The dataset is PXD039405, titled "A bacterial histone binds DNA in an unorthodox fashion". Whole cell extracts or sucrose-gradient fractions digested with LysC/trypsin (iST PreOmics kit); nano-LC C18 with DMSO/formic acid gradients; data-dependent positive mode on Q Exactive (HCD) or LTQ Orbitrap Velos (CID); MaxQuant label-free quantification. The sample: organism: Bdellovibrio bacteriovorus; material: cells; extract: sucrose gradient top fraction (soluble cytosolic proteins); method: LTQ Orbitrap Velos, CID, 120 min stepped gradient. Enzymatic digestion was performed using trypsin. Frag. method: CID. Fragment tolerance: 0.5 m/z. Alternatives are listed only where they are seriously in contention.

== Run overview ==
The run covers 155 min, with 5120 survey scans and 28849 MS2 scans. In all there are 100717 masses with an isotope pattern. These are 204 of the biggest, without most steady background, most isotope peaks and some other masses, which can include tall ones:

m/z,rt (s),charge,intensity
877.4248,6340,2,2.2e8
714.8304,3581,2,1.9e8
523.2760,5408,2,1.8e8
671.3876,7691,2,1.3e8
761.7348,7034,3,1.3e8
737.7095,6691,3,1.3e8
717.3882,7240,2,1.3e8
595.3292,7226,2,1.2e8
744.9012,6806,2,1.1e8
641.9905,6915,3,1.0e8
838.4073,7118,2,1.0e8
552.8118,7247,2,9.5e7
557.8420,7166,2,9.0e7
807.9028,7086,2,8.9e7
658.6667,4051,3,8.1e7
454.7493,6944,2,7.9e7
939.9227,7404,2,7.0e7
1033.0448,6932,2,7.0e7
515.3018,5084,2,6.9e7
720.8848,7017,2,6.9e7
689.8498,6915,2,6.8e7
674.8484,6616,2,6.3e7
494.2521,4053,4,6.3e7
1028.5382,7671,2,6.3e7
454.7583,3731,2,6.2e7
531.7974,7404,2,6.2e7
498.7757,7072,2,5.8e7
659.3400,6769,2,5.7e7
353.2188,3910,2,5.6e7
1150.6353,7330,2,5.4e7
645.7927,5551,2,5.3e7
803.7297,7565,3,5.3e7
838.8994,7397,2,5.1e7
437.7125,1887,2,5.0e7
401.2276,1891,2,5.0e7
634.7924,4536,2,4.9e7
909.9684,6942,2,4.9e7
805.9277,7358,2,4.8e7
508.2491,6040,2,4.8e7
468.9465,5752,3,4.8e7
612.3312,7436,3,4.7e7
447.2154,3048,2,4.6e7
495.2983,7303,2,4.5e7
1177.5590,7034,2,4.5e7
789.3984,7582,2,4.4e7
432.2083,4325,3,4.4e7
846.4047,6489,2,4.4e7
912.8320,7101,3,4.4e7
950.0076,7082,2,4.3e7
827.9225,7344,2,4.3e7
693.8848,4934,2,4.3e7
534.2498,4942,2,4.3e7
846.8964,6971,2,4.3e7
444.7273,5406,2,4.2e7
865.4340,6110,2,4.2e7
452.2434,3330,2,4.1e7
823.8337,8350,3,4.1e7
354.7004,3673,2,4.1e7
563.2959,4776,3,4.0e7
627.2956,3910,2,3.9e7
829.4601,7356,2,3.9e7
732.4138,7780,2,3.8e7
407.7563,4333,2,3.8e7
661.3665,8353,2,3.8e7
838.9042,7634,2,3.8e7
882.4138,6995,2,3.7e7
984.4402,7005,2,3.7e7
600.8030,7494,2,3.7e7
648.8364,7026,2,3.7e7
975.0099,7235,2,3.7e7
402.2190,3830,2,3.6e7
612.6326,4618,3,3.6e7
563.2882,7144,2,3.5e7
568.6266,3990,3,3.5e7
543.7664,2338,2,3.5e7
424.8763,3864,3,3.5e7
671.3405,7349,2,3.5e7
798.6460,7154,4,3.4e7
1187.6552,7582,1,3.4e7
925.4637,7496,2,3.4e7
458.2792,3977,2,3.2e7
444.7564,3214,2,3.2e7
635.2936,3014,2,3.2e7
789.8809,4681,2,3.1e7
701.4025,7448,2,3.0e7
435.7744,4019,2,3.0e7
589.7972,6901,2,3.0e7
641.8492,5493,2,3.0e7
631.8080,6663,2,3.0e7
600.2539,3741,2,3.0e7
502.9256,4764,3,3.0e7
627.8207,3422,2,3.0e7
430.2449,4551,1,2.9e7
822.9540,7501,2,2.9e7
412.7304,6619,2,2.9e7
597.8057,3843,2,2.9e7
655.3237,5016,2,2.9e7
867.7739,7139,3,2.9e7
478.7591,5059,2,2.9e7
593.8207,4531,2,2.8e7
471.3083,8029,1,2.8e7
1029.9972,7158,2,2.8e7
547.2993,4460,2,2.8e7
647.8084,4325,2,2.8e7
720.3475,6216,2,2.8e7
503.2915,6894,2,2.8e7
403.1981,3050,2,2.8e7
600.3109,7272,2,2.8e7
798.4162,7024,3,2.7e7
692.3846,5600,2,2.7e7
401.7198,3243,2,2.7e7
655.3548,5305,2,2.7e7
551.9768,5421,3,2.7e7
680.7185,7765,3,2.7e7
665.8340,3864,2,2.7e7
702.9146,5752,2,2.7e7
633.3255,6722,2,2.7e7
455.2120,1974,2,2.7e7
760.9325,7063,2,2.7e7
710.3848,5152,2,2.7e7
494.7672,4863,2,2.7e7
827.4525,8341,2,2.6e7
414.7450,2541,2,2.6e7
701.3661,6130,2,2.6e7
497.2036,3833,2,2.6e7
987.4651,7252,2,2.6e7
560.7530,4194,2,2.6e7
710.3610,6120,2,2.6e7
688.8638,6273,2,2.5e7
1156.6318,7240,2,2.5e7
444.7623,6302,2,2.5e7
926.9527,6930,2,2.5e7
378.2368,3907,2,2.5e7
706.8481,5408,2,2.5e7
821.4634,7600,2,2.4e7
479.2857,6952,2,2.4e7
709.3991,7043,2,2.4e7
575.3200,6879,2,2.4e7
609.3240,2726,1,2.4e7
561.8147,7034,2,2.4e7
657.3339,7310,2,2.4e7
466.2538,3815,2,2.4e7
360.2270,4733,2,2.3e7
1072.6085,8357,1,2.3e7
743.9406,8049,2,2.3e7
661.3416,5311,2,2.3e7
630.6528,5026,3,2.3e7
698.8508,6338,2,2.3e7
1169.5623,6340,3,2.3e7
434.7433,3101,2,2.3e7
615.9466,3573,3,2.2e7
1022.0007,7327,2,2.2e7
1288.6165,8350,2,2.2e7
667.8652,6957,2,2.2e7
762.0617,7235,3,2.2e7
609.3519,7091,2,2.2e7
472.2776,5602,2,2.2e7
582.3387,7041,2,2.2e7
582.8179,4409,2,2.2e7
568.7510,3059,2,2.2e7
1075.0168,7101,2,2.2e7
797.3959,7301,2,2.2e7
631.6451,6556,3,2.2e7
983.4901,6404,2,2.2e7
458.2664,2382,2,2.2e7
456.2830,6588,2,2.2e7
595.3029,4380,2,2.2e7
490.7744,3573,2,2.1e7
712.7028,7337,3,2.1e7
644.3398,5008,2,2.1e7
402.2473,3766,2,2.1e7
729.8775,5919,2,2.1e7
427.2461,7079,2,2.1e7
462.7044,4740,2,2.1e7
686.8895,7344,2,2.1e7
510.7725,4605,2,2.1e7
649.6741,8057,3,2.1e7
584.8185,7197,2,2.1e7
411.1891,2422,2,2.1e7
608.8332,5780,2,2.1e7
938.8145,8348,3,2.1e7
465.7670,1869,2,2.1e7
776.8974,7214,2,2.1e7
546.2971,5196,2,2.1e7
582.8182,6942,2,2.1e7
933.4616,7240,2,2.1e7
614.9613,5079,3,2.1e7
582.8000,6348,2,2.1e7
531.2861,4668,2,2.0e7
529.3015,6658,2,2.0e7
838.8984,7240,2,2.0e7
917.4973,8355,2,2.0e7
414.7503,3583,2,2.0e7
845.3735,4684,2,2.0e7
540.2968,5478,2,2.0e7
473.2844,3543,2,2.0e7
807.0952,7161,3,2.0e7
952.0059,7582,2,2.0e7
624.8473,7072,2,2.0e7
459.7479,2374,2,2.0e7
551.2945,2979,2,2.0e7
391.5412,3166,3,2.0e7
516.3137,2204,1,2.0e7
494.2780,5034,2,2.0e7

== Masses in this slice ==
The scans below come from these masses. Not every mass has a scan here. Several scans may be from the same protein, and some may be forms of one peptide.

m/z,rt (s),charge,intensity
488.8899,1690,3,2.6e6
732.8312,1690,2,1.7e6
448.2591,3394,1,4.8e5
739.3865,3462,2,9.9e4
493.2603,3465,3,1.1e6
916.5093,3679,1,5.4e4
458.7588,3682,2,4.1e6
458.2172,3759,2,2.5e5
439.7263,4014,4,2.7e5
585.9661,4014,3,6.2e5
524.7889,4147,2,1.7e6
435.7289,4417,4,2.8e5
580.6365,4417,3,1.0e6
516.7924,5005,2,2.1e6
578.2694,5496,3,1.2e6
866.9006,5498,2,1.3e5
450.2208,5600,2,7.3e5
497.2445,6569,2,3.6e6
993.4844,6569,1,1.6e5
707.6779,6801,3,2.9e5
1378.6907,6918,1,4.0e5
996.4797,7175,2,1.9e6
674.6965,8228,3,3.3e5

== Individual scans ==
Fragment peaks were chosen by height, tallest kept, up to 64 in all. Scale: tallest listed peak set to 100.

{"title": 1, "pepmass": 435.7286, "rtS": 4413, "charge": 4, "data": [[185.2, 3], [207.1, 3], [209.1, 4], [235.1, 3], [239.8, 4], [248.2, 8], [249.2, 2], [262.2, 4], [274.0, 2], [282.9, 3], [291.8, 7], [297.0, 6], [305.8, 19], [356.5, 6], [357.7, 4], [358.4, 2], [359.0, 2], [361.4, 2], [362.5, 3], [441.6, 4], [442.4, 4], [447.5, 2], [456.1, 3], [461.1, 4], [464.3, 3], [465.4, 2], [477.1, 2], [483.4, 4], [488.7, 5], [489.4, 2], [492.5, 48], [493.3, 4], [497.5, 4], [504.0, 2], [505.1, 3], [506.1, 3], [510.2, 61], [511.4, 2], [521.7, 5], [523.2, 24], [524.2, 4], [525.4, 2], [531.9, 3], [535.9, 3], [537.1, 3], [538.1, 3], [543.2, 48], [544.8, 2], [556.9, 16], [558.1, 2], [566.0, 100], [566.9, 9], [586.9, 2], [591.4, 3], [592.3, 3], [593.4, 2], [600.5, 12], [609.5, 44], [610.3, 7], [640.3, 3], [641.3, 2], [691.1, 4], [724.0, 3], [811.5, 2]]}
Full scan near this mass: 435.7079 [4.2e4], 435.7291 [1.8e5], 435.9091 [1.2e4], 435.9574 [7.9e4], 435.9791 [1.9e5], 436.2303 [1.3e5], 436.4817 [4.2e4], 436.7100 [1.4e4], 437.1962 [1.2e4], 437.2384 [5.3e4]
Annotated peaks: 209.1: b2; 305.8: b6^2; 464.3: y4; 492.5: y9^2; 523.2: b5; 524.2: b5 iso1; 556.9: y10-18^2 or y15^3; 566.0: y10^2; 600.5: y11-18^2; 609.5: y11^2
Proposed peptide: AHTNVSFTAPHLMVSK
Conf.: very strong

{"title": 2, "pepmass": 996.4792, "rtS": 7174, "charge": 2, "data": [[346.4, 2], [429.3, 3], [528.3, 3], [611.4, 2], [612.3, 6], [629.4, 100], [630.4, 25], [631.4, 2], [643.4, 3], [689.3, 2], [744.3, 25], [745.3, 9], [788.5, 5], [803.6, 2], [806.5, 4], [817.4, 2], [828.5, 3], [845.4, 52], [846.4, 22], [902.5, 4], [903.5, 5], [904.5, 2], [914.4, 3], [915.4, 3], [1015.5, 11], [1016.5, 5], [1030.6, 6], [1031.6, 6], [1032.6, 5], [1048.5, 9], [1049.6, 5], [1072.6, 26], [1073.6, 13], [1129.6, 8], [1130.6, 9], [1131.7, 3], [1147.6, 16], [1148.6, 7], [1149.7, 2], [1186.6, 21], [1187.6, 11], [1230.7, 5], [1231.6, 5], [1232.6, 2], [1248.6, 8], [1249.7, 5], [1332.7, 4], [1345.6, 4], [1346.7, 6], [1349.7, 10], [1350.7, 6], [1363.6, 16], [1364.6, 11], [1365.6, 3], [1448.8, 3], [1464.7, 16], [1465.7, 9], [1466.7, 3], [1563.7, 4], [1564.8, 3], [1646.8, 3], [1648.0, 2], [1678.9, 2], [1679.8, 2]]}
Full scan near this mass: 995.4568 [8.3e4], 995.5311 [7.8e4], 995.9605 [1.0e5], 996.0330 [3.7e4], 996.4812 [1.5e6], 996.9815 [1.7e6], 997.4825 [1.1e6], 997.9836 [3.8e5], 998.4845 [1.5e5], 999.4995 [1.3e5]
Annotated peaks: 429.3: b4; 528.3: b5; 611.4: y5-18; 612.3: y5-17; 629.4: y5; 630.4: y5 iso1; 643.4: b6; 744.3: y6; 745.3: y6 iso1; 788.5: b7-18; 806.5: b7; 828.5: y7-17; 845.4: y7; 846.4: y7 iso1; 902.5: b8-18; 903.5: b8-17; 904.5: b8-17 iso1; 1015.5: y9; 1016.5: y9 iso1; 1030.6: b10-18; 1048.5: b10; 1049.6: b10 iso1; 1072.6: y10; 1073.6: y10 iso1; 1129.6: b11-18; 1130.6: b11-17; 1131.7: b11-17 iso1; 1147.6: b11; 1148.6: b11 iso1; 1186.6: y11; 1187.6: y11 iso1; 1230.7: b12-18; 1231.6: b12-17; 1232.6: b12-17 iso1; 1248.6: b12; 1249.7: b12 iso1; 1332.7: y12-17; 1346.7: b13-17; 1349.7: y12; 1350.7: y12 iso1; 1363.6: b13; 1364.6: b13 iso1; 1464.7: y13; 1465.7: y13 iso1; 1563.7: y14; 1564.8: y14 iso1; 1646.8: b15; 1648.0: b15 iso1; 1678.9: y15; 1679.8: y15 iso1
Proposed peptide: VTLDVDYNGAVTDPWGNR
Conf.: very strong

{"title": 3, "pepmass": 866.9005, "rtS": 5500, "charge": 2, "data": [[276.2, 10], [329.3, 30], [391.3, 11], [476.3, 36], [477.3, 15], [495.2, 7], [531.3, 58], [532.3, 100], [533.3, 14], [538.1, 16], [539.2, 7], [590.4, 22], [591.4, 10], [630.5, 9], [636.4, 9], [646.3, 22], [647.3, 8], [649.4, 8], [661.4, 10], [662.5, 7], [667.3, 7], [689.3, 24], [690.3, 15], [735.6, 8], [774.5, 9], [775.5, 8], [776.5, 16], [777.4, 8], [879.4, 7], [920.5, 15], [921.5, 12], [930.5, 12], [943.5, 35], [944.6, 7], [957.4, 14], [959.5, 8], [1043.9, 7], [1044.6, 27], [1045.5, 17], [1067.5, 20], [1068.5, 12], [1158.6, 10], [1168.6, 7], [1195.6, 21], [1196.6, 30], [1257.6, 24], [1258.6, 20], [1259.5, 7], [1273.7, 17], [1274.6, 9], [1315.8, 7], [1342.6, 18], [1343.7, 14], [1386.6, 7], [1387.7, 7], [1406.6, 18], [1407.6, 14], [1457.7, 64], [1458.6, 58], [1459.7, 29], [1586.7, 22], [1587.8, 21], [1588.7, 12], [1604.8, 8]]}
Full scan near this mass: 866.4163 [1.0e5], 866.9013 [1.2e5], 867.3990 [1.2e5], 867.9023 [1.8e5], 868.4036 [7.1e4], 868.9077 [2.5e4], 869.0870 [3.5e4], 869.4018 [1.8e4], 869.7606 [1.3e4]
Annotated peaks: 276.2: y2; 391.3: y3; 476.3: b4; 477.3: b4 iso1; 538.1: y4; 539.2: y4 iso1; 590.4: b5; 591.4: b5 iso1; 649.4: y5-17; 661.4: a6; 689.3: b6; 776.5: b7; 777.4: b7 iso1; 920.5: b9; 957.4: y8; 1044.6: y9; 1045.5: y9 iso1; 1067.5: b10; 1068.5: b10 iso1; 1195.6: b11; 1257.6: y11; 1258.6: y11 iso1; 1342.6: b12; 1343.7: b12 iso1; 1457.7: b13; 1458.6: b13 iso1; 1586.7: b14; 1587.8: b14 iso1
Proposed peptide: GRFDNVSGSFQFDEK
Conf.: very strong

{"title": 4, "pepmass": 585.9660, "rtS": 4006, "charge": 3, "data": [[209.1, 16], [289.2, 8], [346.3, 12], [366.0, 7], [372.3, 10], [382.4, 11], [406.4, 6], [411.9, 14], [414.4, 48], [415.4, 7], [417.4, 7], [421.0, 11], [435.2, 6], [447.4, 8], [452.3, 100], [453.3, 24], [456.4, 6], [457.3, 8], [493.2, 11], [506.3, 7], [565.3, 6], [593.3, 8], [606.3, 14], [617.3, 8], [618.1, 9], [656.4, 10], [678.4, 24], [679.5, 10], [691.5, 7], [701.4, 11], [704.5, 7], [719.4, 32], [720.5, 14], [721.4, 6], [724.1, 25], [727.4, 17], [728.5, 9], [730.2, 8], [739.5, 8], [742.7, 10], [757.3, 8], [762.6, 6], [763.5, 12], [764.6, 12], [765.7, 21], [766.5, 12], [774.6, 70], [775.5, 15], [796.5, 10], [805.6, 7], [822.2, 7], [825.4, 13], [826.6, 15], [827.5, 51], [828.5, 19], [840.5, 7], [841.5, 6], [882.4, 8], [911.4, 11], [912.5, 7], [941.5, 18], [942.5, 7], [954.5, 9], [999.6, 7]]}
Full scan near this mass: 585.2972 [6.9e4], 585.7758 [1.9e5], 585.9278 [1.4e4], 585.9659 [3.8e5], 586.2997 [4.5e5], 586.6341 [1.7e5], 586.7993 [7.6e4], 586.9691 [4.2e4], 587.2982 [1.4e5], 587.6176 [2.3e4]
Annotated peaks: 209.1: b2; 414.4: y7^2; 456.4: b9-18^2; 506.3: b5-17; 593.3: y5; 617.3: y11^2; 724.1: y13^2; 730.2: y6; 739.5: b7-18; 757.3: b7; 774.6: y14^2; 796.5: b15-18^2; 805.6: b15^2; 827.5: y7; 828.5: y7 iso1; 999.6: y9
Proposed peptide: AHTNVSFTAPHLM(ox)VSK
Conf.: very strong

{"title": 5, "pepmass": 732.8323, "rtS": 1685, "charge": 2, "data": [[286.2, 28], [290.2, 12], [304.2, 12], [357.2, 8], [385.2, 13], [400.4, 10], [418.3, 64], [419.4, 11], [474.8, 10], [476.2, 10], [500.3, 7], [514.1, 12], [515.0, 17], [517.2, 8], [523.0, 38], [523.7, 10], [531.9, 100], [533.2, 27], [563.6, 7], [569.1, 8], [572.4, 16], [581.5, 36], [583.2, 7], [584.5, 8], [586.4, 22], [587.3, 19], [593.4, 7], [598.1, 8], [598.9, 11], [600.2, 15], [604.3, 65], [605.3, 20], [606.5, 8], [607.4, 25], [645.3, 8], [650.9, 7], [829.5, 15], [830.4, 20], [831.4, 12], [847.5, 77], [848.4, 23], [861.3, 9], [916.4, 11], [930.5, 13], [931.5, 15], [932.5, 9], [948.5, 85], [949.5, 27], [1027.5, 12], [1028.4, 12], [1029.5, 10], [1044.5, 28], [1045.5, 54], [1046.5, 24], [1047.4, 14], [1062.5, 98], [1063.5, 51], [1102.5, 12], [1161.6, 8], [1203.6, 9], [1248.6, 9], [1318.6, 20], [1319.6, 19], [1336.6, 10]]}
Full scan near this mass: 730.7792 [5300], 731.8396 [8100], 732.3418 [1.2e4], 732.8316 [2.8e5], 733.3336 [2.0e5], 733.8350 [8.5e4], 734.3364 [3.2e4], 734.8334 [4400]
Annotated peaks: 286.2: b3-18; 304.2: b3; 385.2: b4-18; 418.3: y3; 419.4: y3 iso1; 474.8: y8^2; 500.3: b5-17; 517.2: b5; 523.0: y9-18^2; 531.9: y9^2; 533.2: y4; 581.5: y10^2; 586.4: y5-18; 593.4: b11-18^2; 600.2: b6-18; 604.3: y5; 605.3: y5 iso1; 650.9: b12-18^2; 830.4: y7-17; 831.4: y7-17 iso1; 847.5: y7; 848.4: y7 iso1; 861.3: b8; 930.5: y8-18; 931.5: y8-17; 948.5: y8; 949.5: y8 iso1; 1044.5: y9-18; 1045.5: y9-17; 1046.5: y9-17 iso1; 1062.5: y9; 1063.5: y9 iso1; 1161.6: y10; 1203.6: b11; 1248.6: y11; 1318.6: b12; 1319.6: b12 iso1
Proposed peptide: TDSVNTNEADRDK
Conf.: very strong

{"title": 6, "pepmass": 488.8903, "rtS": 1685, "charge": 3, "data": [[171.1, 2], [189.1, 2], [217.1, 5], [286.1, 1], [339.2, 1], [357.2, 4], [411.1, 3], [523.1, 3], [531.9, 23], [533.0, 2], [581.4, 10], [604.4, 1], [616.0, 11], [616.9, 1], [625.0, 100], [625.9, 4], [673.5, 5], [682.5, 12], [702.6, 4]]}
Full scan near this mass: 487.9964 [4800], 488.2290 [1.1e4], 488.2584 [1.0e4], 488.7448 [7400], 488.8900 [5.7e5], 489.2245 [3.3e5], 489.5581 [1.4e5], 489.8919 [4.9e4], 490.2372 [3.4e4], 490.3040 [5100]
Annotated peaks: 217.1: b2; 531.9: y9^2; 581.4: y10^2; 616.0: y11-18^2; 625.0: y11^2; 682.5: y12^2
Proposed peptide: TDSVNTNEADRDK
Conf.: very strong

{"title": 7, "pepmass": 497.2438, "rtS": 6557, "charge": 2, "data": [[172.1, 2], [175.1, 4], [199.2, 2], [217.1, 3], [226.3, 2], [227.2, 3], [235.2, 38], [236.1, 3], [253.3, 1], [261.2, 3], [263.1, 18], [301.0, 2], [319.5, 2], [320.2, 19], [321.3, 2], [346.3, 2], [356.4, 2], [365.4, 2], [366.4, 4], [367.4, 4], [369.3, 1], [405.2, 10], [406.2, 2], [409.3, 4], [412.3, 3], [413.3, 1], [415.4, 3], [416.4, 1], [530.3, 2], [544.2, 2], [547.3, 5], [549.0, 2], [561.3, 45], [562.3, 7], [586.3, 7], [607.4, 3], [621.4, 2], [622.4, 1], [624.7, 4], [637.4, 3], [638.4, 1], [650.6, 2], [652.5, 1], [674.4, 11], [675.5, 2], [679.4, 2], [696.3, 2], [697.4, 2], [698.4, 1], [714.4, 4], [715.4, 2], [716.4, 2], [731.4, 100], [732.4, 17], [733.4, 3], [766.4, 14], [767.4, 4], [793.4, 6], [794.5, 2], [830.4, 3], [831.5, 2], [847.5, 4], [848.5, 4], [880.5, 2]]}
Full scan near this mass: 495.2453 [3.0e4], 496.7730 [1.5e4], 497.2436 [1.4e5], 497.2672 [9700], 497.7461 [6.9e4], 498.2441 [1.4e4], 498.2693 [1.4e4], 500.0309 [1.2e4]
Annotated peaks: 235.2: a2; 261.2: y2; 263.1: b2; 320.2: b3; 366.4: y6^2; 405.2: a4; 547.3: b5; 561.3: y4; 562.3: y4 iso1; 674.4: y5; 675.5: y5 iso1; 714.4: y6-17; 731.4: y6; 732.4: y6 iso1; 733.4: b6; 830.4: b7-17; 831.5: b7-17 iso1; 847.5: b7
Proposed peptide: DFGLNWNK
Conf.: very strong

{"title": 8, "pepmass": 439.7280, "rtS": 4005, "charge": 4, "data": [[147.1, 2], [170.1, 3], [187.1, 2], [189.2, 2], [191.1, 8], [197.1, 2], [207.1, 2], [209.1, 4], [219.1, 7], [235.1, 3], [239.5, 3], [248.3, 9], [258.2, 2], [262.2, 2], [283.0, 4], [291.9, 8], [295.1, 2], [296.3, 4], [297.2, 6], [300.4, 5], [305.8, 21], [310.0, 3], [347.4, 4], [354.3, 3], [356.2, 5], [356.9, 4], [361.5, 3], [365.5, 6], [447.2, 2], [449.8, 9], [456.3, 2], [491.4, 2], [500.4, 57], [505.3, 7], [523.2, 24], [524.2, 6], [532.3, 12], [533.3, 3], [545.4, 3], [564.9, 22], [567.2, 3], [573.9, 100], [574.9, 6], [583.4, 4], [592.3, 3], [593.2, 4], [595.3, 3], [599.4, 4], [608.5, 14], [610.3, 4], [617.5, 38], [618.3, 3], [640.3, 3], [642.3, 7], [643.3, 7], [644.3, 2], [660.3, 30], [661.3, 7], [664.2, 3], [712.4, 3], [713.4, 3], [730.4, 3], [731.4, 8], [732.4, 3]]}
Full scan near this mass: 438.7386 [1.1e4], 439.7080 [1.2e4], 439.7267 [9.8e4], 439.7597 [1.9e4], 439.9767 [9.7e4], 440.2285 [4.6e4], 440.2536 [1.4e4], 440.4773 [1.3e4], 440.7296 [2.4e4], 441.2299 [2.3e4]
The same neutral mass as scan 4, in a different charge state and at about the same time. Shared peaks include scan 4's b2, y6 and y11^2.
Annotated peaks: 147.1: y1; 209.1: b2; 305.8: b6^2; 449.8: y8^2; 500.4: y9^2; 523.2: b5; 524.2: b5 iso1; 564.9: y10-18^2; 573.9: y10^2; 608.5: y11-18^2; 610.3: b6; 617.5: y11^2; 730.4: y6
Proposed peptide: AHTNVSFTAPHLM(ox)VSK
Conf.: very strong

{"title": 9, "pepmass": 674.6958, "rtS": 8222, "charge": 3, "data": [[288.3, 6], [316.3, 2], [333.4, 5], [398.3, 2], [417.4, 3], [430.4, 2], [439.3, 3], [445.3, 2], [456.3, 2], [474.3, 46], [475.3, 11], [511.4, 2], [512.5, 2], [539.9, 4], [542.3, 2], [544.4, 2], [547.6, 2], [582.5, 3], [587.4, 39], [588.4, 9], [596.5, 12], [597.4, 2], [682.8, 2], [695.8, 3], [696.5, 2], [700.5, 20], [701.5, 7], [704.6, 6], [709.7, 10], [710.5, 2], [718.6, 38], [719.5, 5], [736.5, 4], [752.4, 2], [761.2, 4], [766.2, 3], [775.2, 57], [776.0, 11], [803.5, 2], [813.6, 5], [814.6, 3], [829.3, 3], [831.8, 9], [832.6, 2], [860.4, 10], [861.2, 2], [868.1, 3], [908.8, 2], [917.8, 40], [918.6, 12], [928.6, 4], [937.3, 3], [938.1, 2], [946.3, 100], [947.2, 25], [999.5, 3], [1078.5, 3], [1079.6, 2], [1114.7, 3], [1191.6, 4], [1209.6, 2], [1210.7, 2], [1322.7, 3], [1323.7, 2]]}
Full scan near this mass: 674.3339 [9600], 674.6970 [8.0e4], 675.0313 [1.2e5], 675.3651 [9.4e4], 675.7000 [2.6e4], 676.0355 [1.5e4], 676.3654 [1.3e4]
Annotated peaks: no ion series assigned
Proposed peptide: not identified

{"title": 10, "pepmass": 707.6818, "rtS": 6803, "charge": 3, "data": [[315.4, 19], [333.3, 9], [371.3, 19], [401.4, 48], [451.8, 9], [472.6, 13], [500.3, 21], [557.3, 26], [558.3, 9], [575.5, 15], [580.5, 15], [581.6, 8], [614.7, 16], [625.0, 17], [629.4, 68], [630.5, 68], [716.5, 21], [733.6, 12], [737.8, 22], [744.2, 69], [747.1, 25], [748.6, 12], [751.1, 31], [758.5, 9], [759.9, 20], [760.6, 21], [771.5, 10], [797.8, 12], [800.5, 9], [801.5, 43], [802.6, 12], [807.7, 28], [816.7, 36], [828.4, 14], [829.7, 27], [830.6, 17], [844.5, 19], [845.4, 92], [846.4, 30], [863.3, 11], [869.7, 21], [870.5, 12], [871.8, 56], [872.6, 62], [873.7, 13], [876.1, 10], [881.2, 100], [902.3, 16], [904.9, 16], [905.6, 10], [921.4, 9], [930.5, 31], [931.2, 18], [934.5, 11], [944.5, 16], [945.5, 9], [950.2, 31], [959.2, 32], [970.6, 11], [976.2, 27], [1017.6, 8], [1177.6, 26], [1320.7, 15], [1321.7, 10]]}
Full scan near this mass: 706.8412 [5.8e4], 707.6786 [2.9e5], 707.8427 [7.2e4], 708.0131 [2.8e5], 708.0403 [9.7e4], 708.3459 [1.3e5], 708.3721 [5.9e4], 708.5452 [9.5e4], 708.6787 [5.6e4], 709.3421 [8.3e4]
Compared with scan 2, the neutral mass is about 129.08 Da heavier. Recurring here: scan 2's y5, y6 and y7. Shifted by that mass: that scan's b10 to 1177.6 (b11 here).
Annotated peaks: 315.4: y5^2; 557.3: b5; 558.3: b5 iso1; 580.5: b11-18^2; 629.4: y5; 733.6: y13^2; 744.2: y6; 747.1: b14^2; 771.5: b7; 828.4: y7-17; 845.4: y7; 846.4: y7 iso1; 934.5: b8; 944.5: y8; 945.5: y8 iso1; 1177.6: b11
Proposed peptide: KVTLDVDYN(deam)GAVTDPWGNR
Conf.: strong

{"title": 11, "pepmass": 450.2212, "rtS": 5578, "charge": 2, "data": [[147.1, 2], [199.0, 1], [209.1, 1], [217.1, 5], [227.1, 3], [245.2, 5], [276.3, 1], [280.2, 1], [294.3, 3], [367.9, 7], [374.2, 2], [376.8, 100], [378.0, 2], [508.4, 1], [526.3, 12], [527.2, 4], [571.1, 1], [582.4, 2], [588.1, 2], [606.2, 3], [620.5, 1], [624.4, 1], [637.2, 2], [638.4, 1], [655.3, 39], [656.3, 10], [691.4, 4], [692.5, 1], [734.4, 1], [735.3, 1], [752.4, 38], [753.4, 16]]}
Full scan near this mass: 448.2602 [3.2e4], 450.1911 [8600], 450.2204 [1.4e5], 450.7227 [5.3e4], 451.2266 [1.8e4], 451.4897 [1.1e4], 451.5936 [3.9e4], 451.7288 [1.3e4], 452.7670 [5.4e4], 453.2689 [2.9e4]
Annotated peaks: 147.1: y1; 217.1: a2; 227.1: b2-18; 245.2: b2; 294.3: y2; 367.9: y6-18^2; 376.8: y6^2; 526.3: y4; 527.2: y4 iso1; 606.2: b5; 637.2: y5-18; 655.3: y5; 656.3: y5 iso1; 752.4: y6; 753.4: b6
Proposed peptide: FPEMTFK
Conf.: very strong

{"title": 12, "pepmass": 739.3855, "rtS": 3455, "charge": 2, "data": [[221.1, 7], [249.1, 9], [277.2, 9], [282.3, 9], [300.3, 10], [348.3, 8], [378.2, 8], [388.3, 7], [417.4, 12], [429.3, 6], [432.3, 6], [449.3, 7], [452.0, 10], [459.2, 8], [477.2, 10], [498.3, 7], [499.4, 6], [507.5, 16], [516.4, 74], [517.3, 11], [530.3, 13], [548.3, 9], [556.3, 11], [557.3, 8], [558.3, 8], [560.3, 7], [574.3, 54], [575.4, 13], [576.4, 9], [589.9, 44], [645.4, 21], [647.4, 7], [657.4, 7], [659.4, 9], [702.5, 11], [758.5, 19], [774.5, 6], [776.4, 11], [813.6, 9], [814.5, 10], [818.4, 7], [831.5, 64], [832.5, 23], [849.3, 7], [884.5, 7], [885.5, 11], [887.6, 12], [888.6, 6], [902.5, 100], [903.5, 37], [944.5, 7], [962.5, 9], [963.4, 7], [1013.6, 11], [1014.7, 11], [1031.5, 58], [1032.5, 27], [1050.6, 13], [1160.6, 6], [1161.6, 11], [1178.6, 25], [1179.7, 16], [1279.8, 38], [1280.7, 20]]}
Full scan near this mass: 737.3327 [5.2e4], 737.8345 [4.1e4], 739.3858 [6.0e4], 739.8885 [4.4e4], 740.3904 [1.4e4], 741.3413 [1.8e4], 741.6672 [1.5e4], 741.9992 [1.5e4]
Annotated peaks: 282.3: b3-18; 300.3: b3; 417.4: y3; 429.3: b4-18; 452.0: y8^2; 498.3: y4-18; 507.5: y9-18^2; 516.4: y4; 517.3: y4 iso1; 548.3: a5; 576.4: b5; 589.9: y10^2; 645.4: y5; 647.4: b6; 702.5: y6; 758.5: b7-18; 776.4: b7; 831.5: y7; 832.5: y7 iso1; 884.5: y8-18; 885.5: y8-17; 902.5: y8; 903.5: y8 iso1; 944.5: b9-18; 962.5: b9; 963.4: b9 iso1; 1013.6: y9-18; 1031.5: y9; 1032.5: y9 iso1; 1160.6: y10-18; 1161.6: y10-17; 1178.6: y10; 1179.7: y10 iso1; 1279.8: y11; 1280.7: y11 iso1
Proposed peptide: VVTFEAEGEVNRK
Conf.: very strong

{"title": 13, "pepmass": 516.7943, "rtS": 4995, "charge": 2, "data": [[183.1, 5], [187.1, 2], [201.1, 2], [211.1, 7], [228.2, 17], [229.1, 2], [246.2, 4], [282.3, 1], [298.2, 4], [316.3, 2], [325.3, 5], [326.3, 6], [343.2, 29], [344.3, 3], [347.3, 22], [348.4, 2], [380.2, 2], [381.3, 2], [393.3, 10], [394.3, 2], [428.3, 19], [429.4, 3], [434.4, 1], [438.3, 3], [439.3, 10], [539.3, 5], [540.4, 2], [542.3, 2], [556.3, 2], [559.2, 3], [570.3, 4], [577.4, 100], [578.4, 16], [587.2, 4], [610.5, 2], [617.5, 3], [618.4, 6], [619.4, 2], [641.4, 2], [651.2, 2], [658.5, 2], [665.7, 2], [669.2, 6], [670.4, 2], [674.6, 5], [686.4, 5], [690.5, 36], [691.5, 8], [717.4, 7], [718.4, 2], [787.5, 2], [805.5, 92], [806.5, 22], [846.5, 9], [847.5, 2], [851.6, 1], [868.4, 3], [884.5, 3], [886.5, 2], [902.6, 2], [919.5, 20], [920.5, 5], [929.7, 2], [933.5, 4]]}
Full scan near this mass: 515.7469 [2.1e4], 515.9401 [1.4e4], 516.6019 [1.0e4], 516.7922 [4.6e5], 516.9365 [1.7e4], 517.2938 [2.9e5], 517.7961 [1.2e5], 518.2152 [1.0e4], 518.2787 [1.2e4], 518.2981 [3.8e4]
Annotated peaks: 211.1: b2-17; 228.2: b2; 246.2: y2; 325.3: b3-18; 326.3: b3-17; 343.2: b3; 347.3: y3; 428.3: y4-18 or a4; 438.3: b4-18; 439.3: b4-17; 570.3: b5-17; 577.4: y5; 578.4: y5 iso1; 587.2: b5; 686.4: b6; 690.5: y6; 691.5: y6 iso1; 805.5: y7; 806.5: y7 iso1; 868.4: b8-18; 886.5: b8; 919.5: y8; 920.5: y8 iso1
Proposed peptide: LNDIMVTVK
Conf.: very strong

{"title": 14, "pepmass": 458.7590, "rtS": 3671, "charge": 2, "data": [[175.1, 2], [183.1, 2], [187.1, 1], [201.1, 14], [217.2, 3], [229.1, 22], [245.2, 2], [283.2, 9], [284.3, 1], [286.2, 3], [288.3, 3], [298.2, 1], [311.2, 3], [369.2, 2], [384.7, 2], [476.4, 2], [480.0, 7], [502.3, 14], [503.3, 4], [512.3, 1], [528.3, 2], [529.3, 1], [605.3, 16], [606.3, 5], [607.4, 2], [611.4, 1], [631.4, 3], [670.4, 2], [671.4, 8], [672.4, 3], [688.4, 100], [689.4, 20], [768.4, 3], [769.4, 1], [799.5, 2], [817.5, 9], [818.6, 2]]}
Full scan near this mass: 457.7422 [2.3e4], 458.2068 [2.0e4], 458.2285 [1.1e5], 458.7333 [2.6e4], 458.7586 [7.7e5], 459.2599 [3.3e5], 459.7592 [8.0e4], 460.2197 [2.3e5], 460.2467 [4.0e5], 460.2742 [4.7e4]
Annotated peaks: 175.1: y1; 201.1: a2; 229.1: b2; 286.2: b3; 288.3: y2; 502.3: y4; 503.3: y4 iso1; 528.3: b5; 611.4: b6-18; 631.4: y5; 670.4: y6-18; 671.4: y6-17; 672.4: y6-17 iso1; 688.4: y6; 689.4: y6 iso1; 799.5: y7-18; 817.5: y7; 818.6: y7 iso1
Proposed peptide: VEGELTIR
Conf.: very strong

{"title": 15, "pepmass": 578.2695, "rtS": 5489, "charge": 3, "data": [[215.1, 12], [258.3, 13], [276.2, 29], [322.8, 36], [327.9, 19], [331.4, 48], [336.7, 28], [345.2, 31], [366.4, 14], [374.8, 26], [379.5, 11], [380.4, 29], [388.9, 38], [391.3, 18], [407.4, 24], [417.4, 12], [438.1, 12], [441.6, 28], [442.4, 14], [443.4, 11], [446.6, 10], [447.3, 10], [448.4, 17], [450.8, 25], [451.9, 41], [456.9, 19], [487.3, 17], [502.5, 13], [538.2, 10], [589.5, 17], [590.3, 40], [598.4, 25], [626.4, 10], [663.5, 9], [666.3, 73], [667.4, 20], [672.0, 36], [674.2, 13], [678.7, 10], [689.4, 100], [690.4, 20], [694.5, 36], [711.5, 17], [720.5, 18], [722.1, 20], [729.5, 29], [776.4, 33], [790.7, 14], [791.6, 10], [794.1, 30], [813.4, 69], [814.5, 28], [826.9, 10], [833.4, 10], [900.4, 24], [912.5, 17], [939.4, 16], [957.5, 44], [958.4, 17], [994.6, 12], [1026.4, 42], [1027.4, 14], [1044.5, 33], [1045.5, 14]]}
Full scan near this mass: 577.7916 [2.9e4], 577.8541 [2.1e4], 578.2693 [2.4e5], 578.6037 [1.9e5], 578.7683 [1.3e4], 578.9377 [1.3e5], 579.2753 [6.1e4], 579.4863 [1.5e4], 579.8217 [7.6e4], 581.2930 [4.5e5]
The same neutral mass as scan 3, at another charge and at about the same time. Recurring here: that scan's b5, b6, b7, y2, y3, y4, y8 and y9.
Annotated peaks: 276.2: y2; 345.2: b6^2; 388.9: b7^2; 391.3: y3; 407.4: y6^2; 417.4: b8^2; 450.8: y7^2; 451.9: b9-18^2; 538.2: y4; 589.5: b11-18^2; 590.3: b5; 598.4: b11^2; 666.3: y5; 667.4: y5 iso1; 672.0: b12^2; 689.4: b6; 690.4: b6 iso1; 720.5: b13-18^2; 729.5: b13^2; 776.4: b7; 794.1: b14^2; 813.4: y6; 814.5: y6 iso1; 833.4: b8; 900.4: y7; 957.5: y8; 958.4: y8 iso1; 1044.5: y9; 1045.5: y9 iso1
Proposed peptide: GRFDNVSGSFQFDEK
Conf.: very strong

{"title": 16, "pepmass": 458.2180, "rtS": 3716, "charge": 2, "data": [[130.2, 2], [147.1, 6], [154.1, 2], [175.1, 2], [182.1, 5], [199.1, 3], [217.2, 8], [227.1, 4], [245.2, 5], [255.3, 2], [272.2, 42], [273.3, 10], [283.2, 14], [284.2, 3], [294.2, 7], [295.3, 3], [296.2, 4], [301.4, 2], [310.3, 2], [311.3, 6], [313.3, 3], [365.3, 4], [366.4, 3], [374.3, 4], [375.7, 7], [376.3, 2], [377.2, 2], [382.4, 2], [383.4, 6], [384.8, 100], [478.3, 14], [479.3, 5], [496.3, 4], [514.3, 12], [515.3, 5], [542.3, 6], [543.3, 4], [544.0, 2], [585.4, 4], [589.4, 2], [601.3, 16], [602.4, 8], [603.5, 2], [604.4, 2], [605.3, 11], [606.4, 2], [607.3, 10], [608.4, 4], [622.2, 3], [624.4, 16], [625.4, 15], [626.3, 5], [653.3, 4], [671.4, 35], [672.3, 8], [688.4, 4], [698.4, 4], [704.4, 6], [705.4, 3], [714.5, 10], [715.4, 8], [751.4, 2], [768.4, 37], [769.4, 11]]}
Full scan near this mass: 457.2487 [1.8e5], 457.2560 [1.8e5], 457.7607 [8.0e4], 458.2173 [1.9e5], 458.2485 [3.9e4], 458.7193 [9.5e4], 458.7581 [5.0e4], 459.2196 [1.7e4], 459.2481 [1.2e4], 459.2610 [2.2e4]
Against scan 11, this peptide measures about 15.99 Da heavier. Recurring here: that scan's b2, y1 and y2. Moved by the same mass, divided by the ion's charge: that scan's y4 to 542.3, y5 to 671.4, y6 to 768.4, y6^2 to 384.8.
Annotated peaks: 130.2: y1-17; 147.1: y1; 217.2: a2; 227.1: b2-18; 245.2: b2; 294.2: y2; 374.3: b3; 384.8: y6^2; 542.3: y4; 604.4: b5-18; 605.3: b5-17; 606.4: b5-17 iso1; 653.3: y5-18; 671.4: y5; 672.3: y5 iso1; 768.4: y6
Proposed peptide: FPEM(ox)TFK
Conf.: very strong

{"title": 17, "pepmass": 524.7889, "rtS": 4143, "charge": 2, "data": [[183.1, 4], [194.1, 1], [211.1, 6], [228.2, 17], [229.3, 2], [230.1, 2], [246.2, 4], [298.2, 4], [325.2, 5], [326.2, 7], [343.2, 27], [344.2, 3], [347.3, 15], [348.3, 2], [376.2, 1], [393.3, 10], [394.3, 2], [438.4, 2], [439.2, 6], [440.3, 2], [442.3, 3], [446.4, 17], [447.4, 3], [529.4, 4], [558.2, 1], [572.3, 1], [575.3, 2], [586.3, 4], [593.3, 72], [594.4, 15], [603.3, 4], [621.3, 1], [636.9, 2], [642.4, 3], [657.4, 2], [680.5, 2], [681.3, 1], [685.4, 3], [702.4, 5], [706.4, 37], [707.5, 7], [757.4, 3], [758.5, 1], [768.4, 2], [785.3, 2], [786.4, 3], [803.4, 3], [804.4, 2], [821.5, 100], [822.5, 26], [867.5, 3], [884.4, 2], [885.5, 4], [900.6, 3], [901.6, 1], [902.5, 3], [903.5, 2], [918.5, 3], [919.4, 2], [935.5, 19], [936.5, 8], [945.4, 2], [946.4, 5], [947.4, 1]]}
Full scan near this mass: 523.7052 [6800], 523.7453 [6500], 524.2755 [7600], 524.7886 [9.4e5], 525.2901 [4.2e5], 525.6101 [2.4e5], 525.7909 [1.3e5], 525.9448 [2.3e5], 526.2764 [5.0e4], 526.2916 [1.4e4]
Relative to scan 13, this peptide measures about 15.99 Da heavier. Recurring here: that scan's b2, b3, y2 and y3. Shifted by that mass: that scan's b5 to 603.3, b6 to 702.4, b8 to 902.5, y5 to 593.3, y6 to 706.4.
Annotated peaks: 211.1: b2-17; 228.2: b2; 246.2: y2; 325.2: b3-18; 326.2: b3-17; 343.2: b3; 347.3: y3; 439.2: b4-17; 440.3: b4-17 iso1; 446.4: y4; 447.4: y4 iso1; 586.3: b5-17; 593.3: y5; 594.4: y5 iso1; 603.3: b5; 685.4: b6-17; 702.4: b6; 706.4: y6; 707.5: y6 iso1; 786.4: b7-17; 803.4: b7; 821.5: y7; 822.5: y7 iso1; 884.4: b8-18; 885.5: b8-17; 902.5: b8; 903.5: b8 iso1; 918.5: y8-17; 919.4: y8-17 iso1; 935.5: y8; 936.5: y8 iso1
Proposed peptide: LNDIM(ox)VTVK
Conf.: very strong

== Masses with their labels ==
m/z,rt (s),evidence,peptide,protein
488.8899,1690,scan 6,TDSVNTNEADRDK,Putative exported protein (Q6MIR2)
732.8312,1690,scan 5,TDSVNTNEADRDK,Putative exported protein (Q6MIR2)
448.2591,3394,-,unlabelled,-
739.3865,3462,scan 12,VVTFEAEGEVNRK,Putative exported protein (Q6MIR2)
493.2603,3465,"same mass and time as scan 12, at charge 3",VVTFEAEGEVNRK,Putative exported protein (Q6MIR2)
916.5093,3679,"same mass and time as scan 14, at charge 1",VEGELTIR,Putative exported protein (Q6MIR2)
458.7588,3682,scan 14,VEGELTIR,Putative exported protein (Q6MIR2)
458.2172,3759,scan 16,FPEM(ox)TFK,Putative exported protein (Q6MIR2)
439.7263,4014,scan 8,AHTNVSFTAPHLM(ox)VSK,Putative exported protein (Q6MIR2)
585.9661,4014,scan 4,AHTNVSFTAPHLM(ox)VSK,Putative exported protein (Q6MIR2)
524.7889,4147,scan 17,LNDIM(ox)VTVK,Putative exported protein (Q6MIR2)
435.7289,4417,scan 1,AHTNVSFTAPHLMVSK,Putative exported protein (Q6MIR2)
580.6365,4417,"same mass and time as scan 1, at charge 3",AHTNVSFTAPHLMVSK,Putative exported protein (Q6MIR2)
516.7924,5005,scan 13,LNDIMVTVK,Putative exported protein (Q6MIR2)
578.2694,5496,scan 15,GRFDNVSGSFQFDEK,Putative exported protein (Q6MIR2)
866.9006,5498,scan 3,GRFDNVSGSFQFDEK,Putative exported protein (Q6MIR2)
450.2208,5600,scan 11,FPEMTFK,Putative exported protein (Q6MIR2)
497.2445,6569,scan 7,DFGLNWNK,Putative exported protein (Q6MIR2)
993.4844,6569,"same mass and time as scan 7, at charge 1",DFGLNWNK,Putative exported protein (Q6MIR2)
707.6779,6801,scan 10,KVTLDVDYN(deam)GAVTDPWGNR,Putative exported protein (Q6MIR2)
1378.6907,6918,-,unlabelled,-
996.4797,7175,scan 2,VTLDVDYNGAVTDPWGNR,Putative exported protein (Q6MIR2)
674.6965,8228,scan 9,unlabelled,-

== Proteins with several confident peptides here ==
- Scans 1, 2, 3, 4, 5, 6, 7, 8, 10, 11, 12, 13, 14, 15, 16 and 17: 10 peptides of Putative exported protein (Bd3088, Q6MIR2). These scans cover residues 28-43, 46-60, 64-85, 98-104, 118-125 and 130-169 of its 201 residues.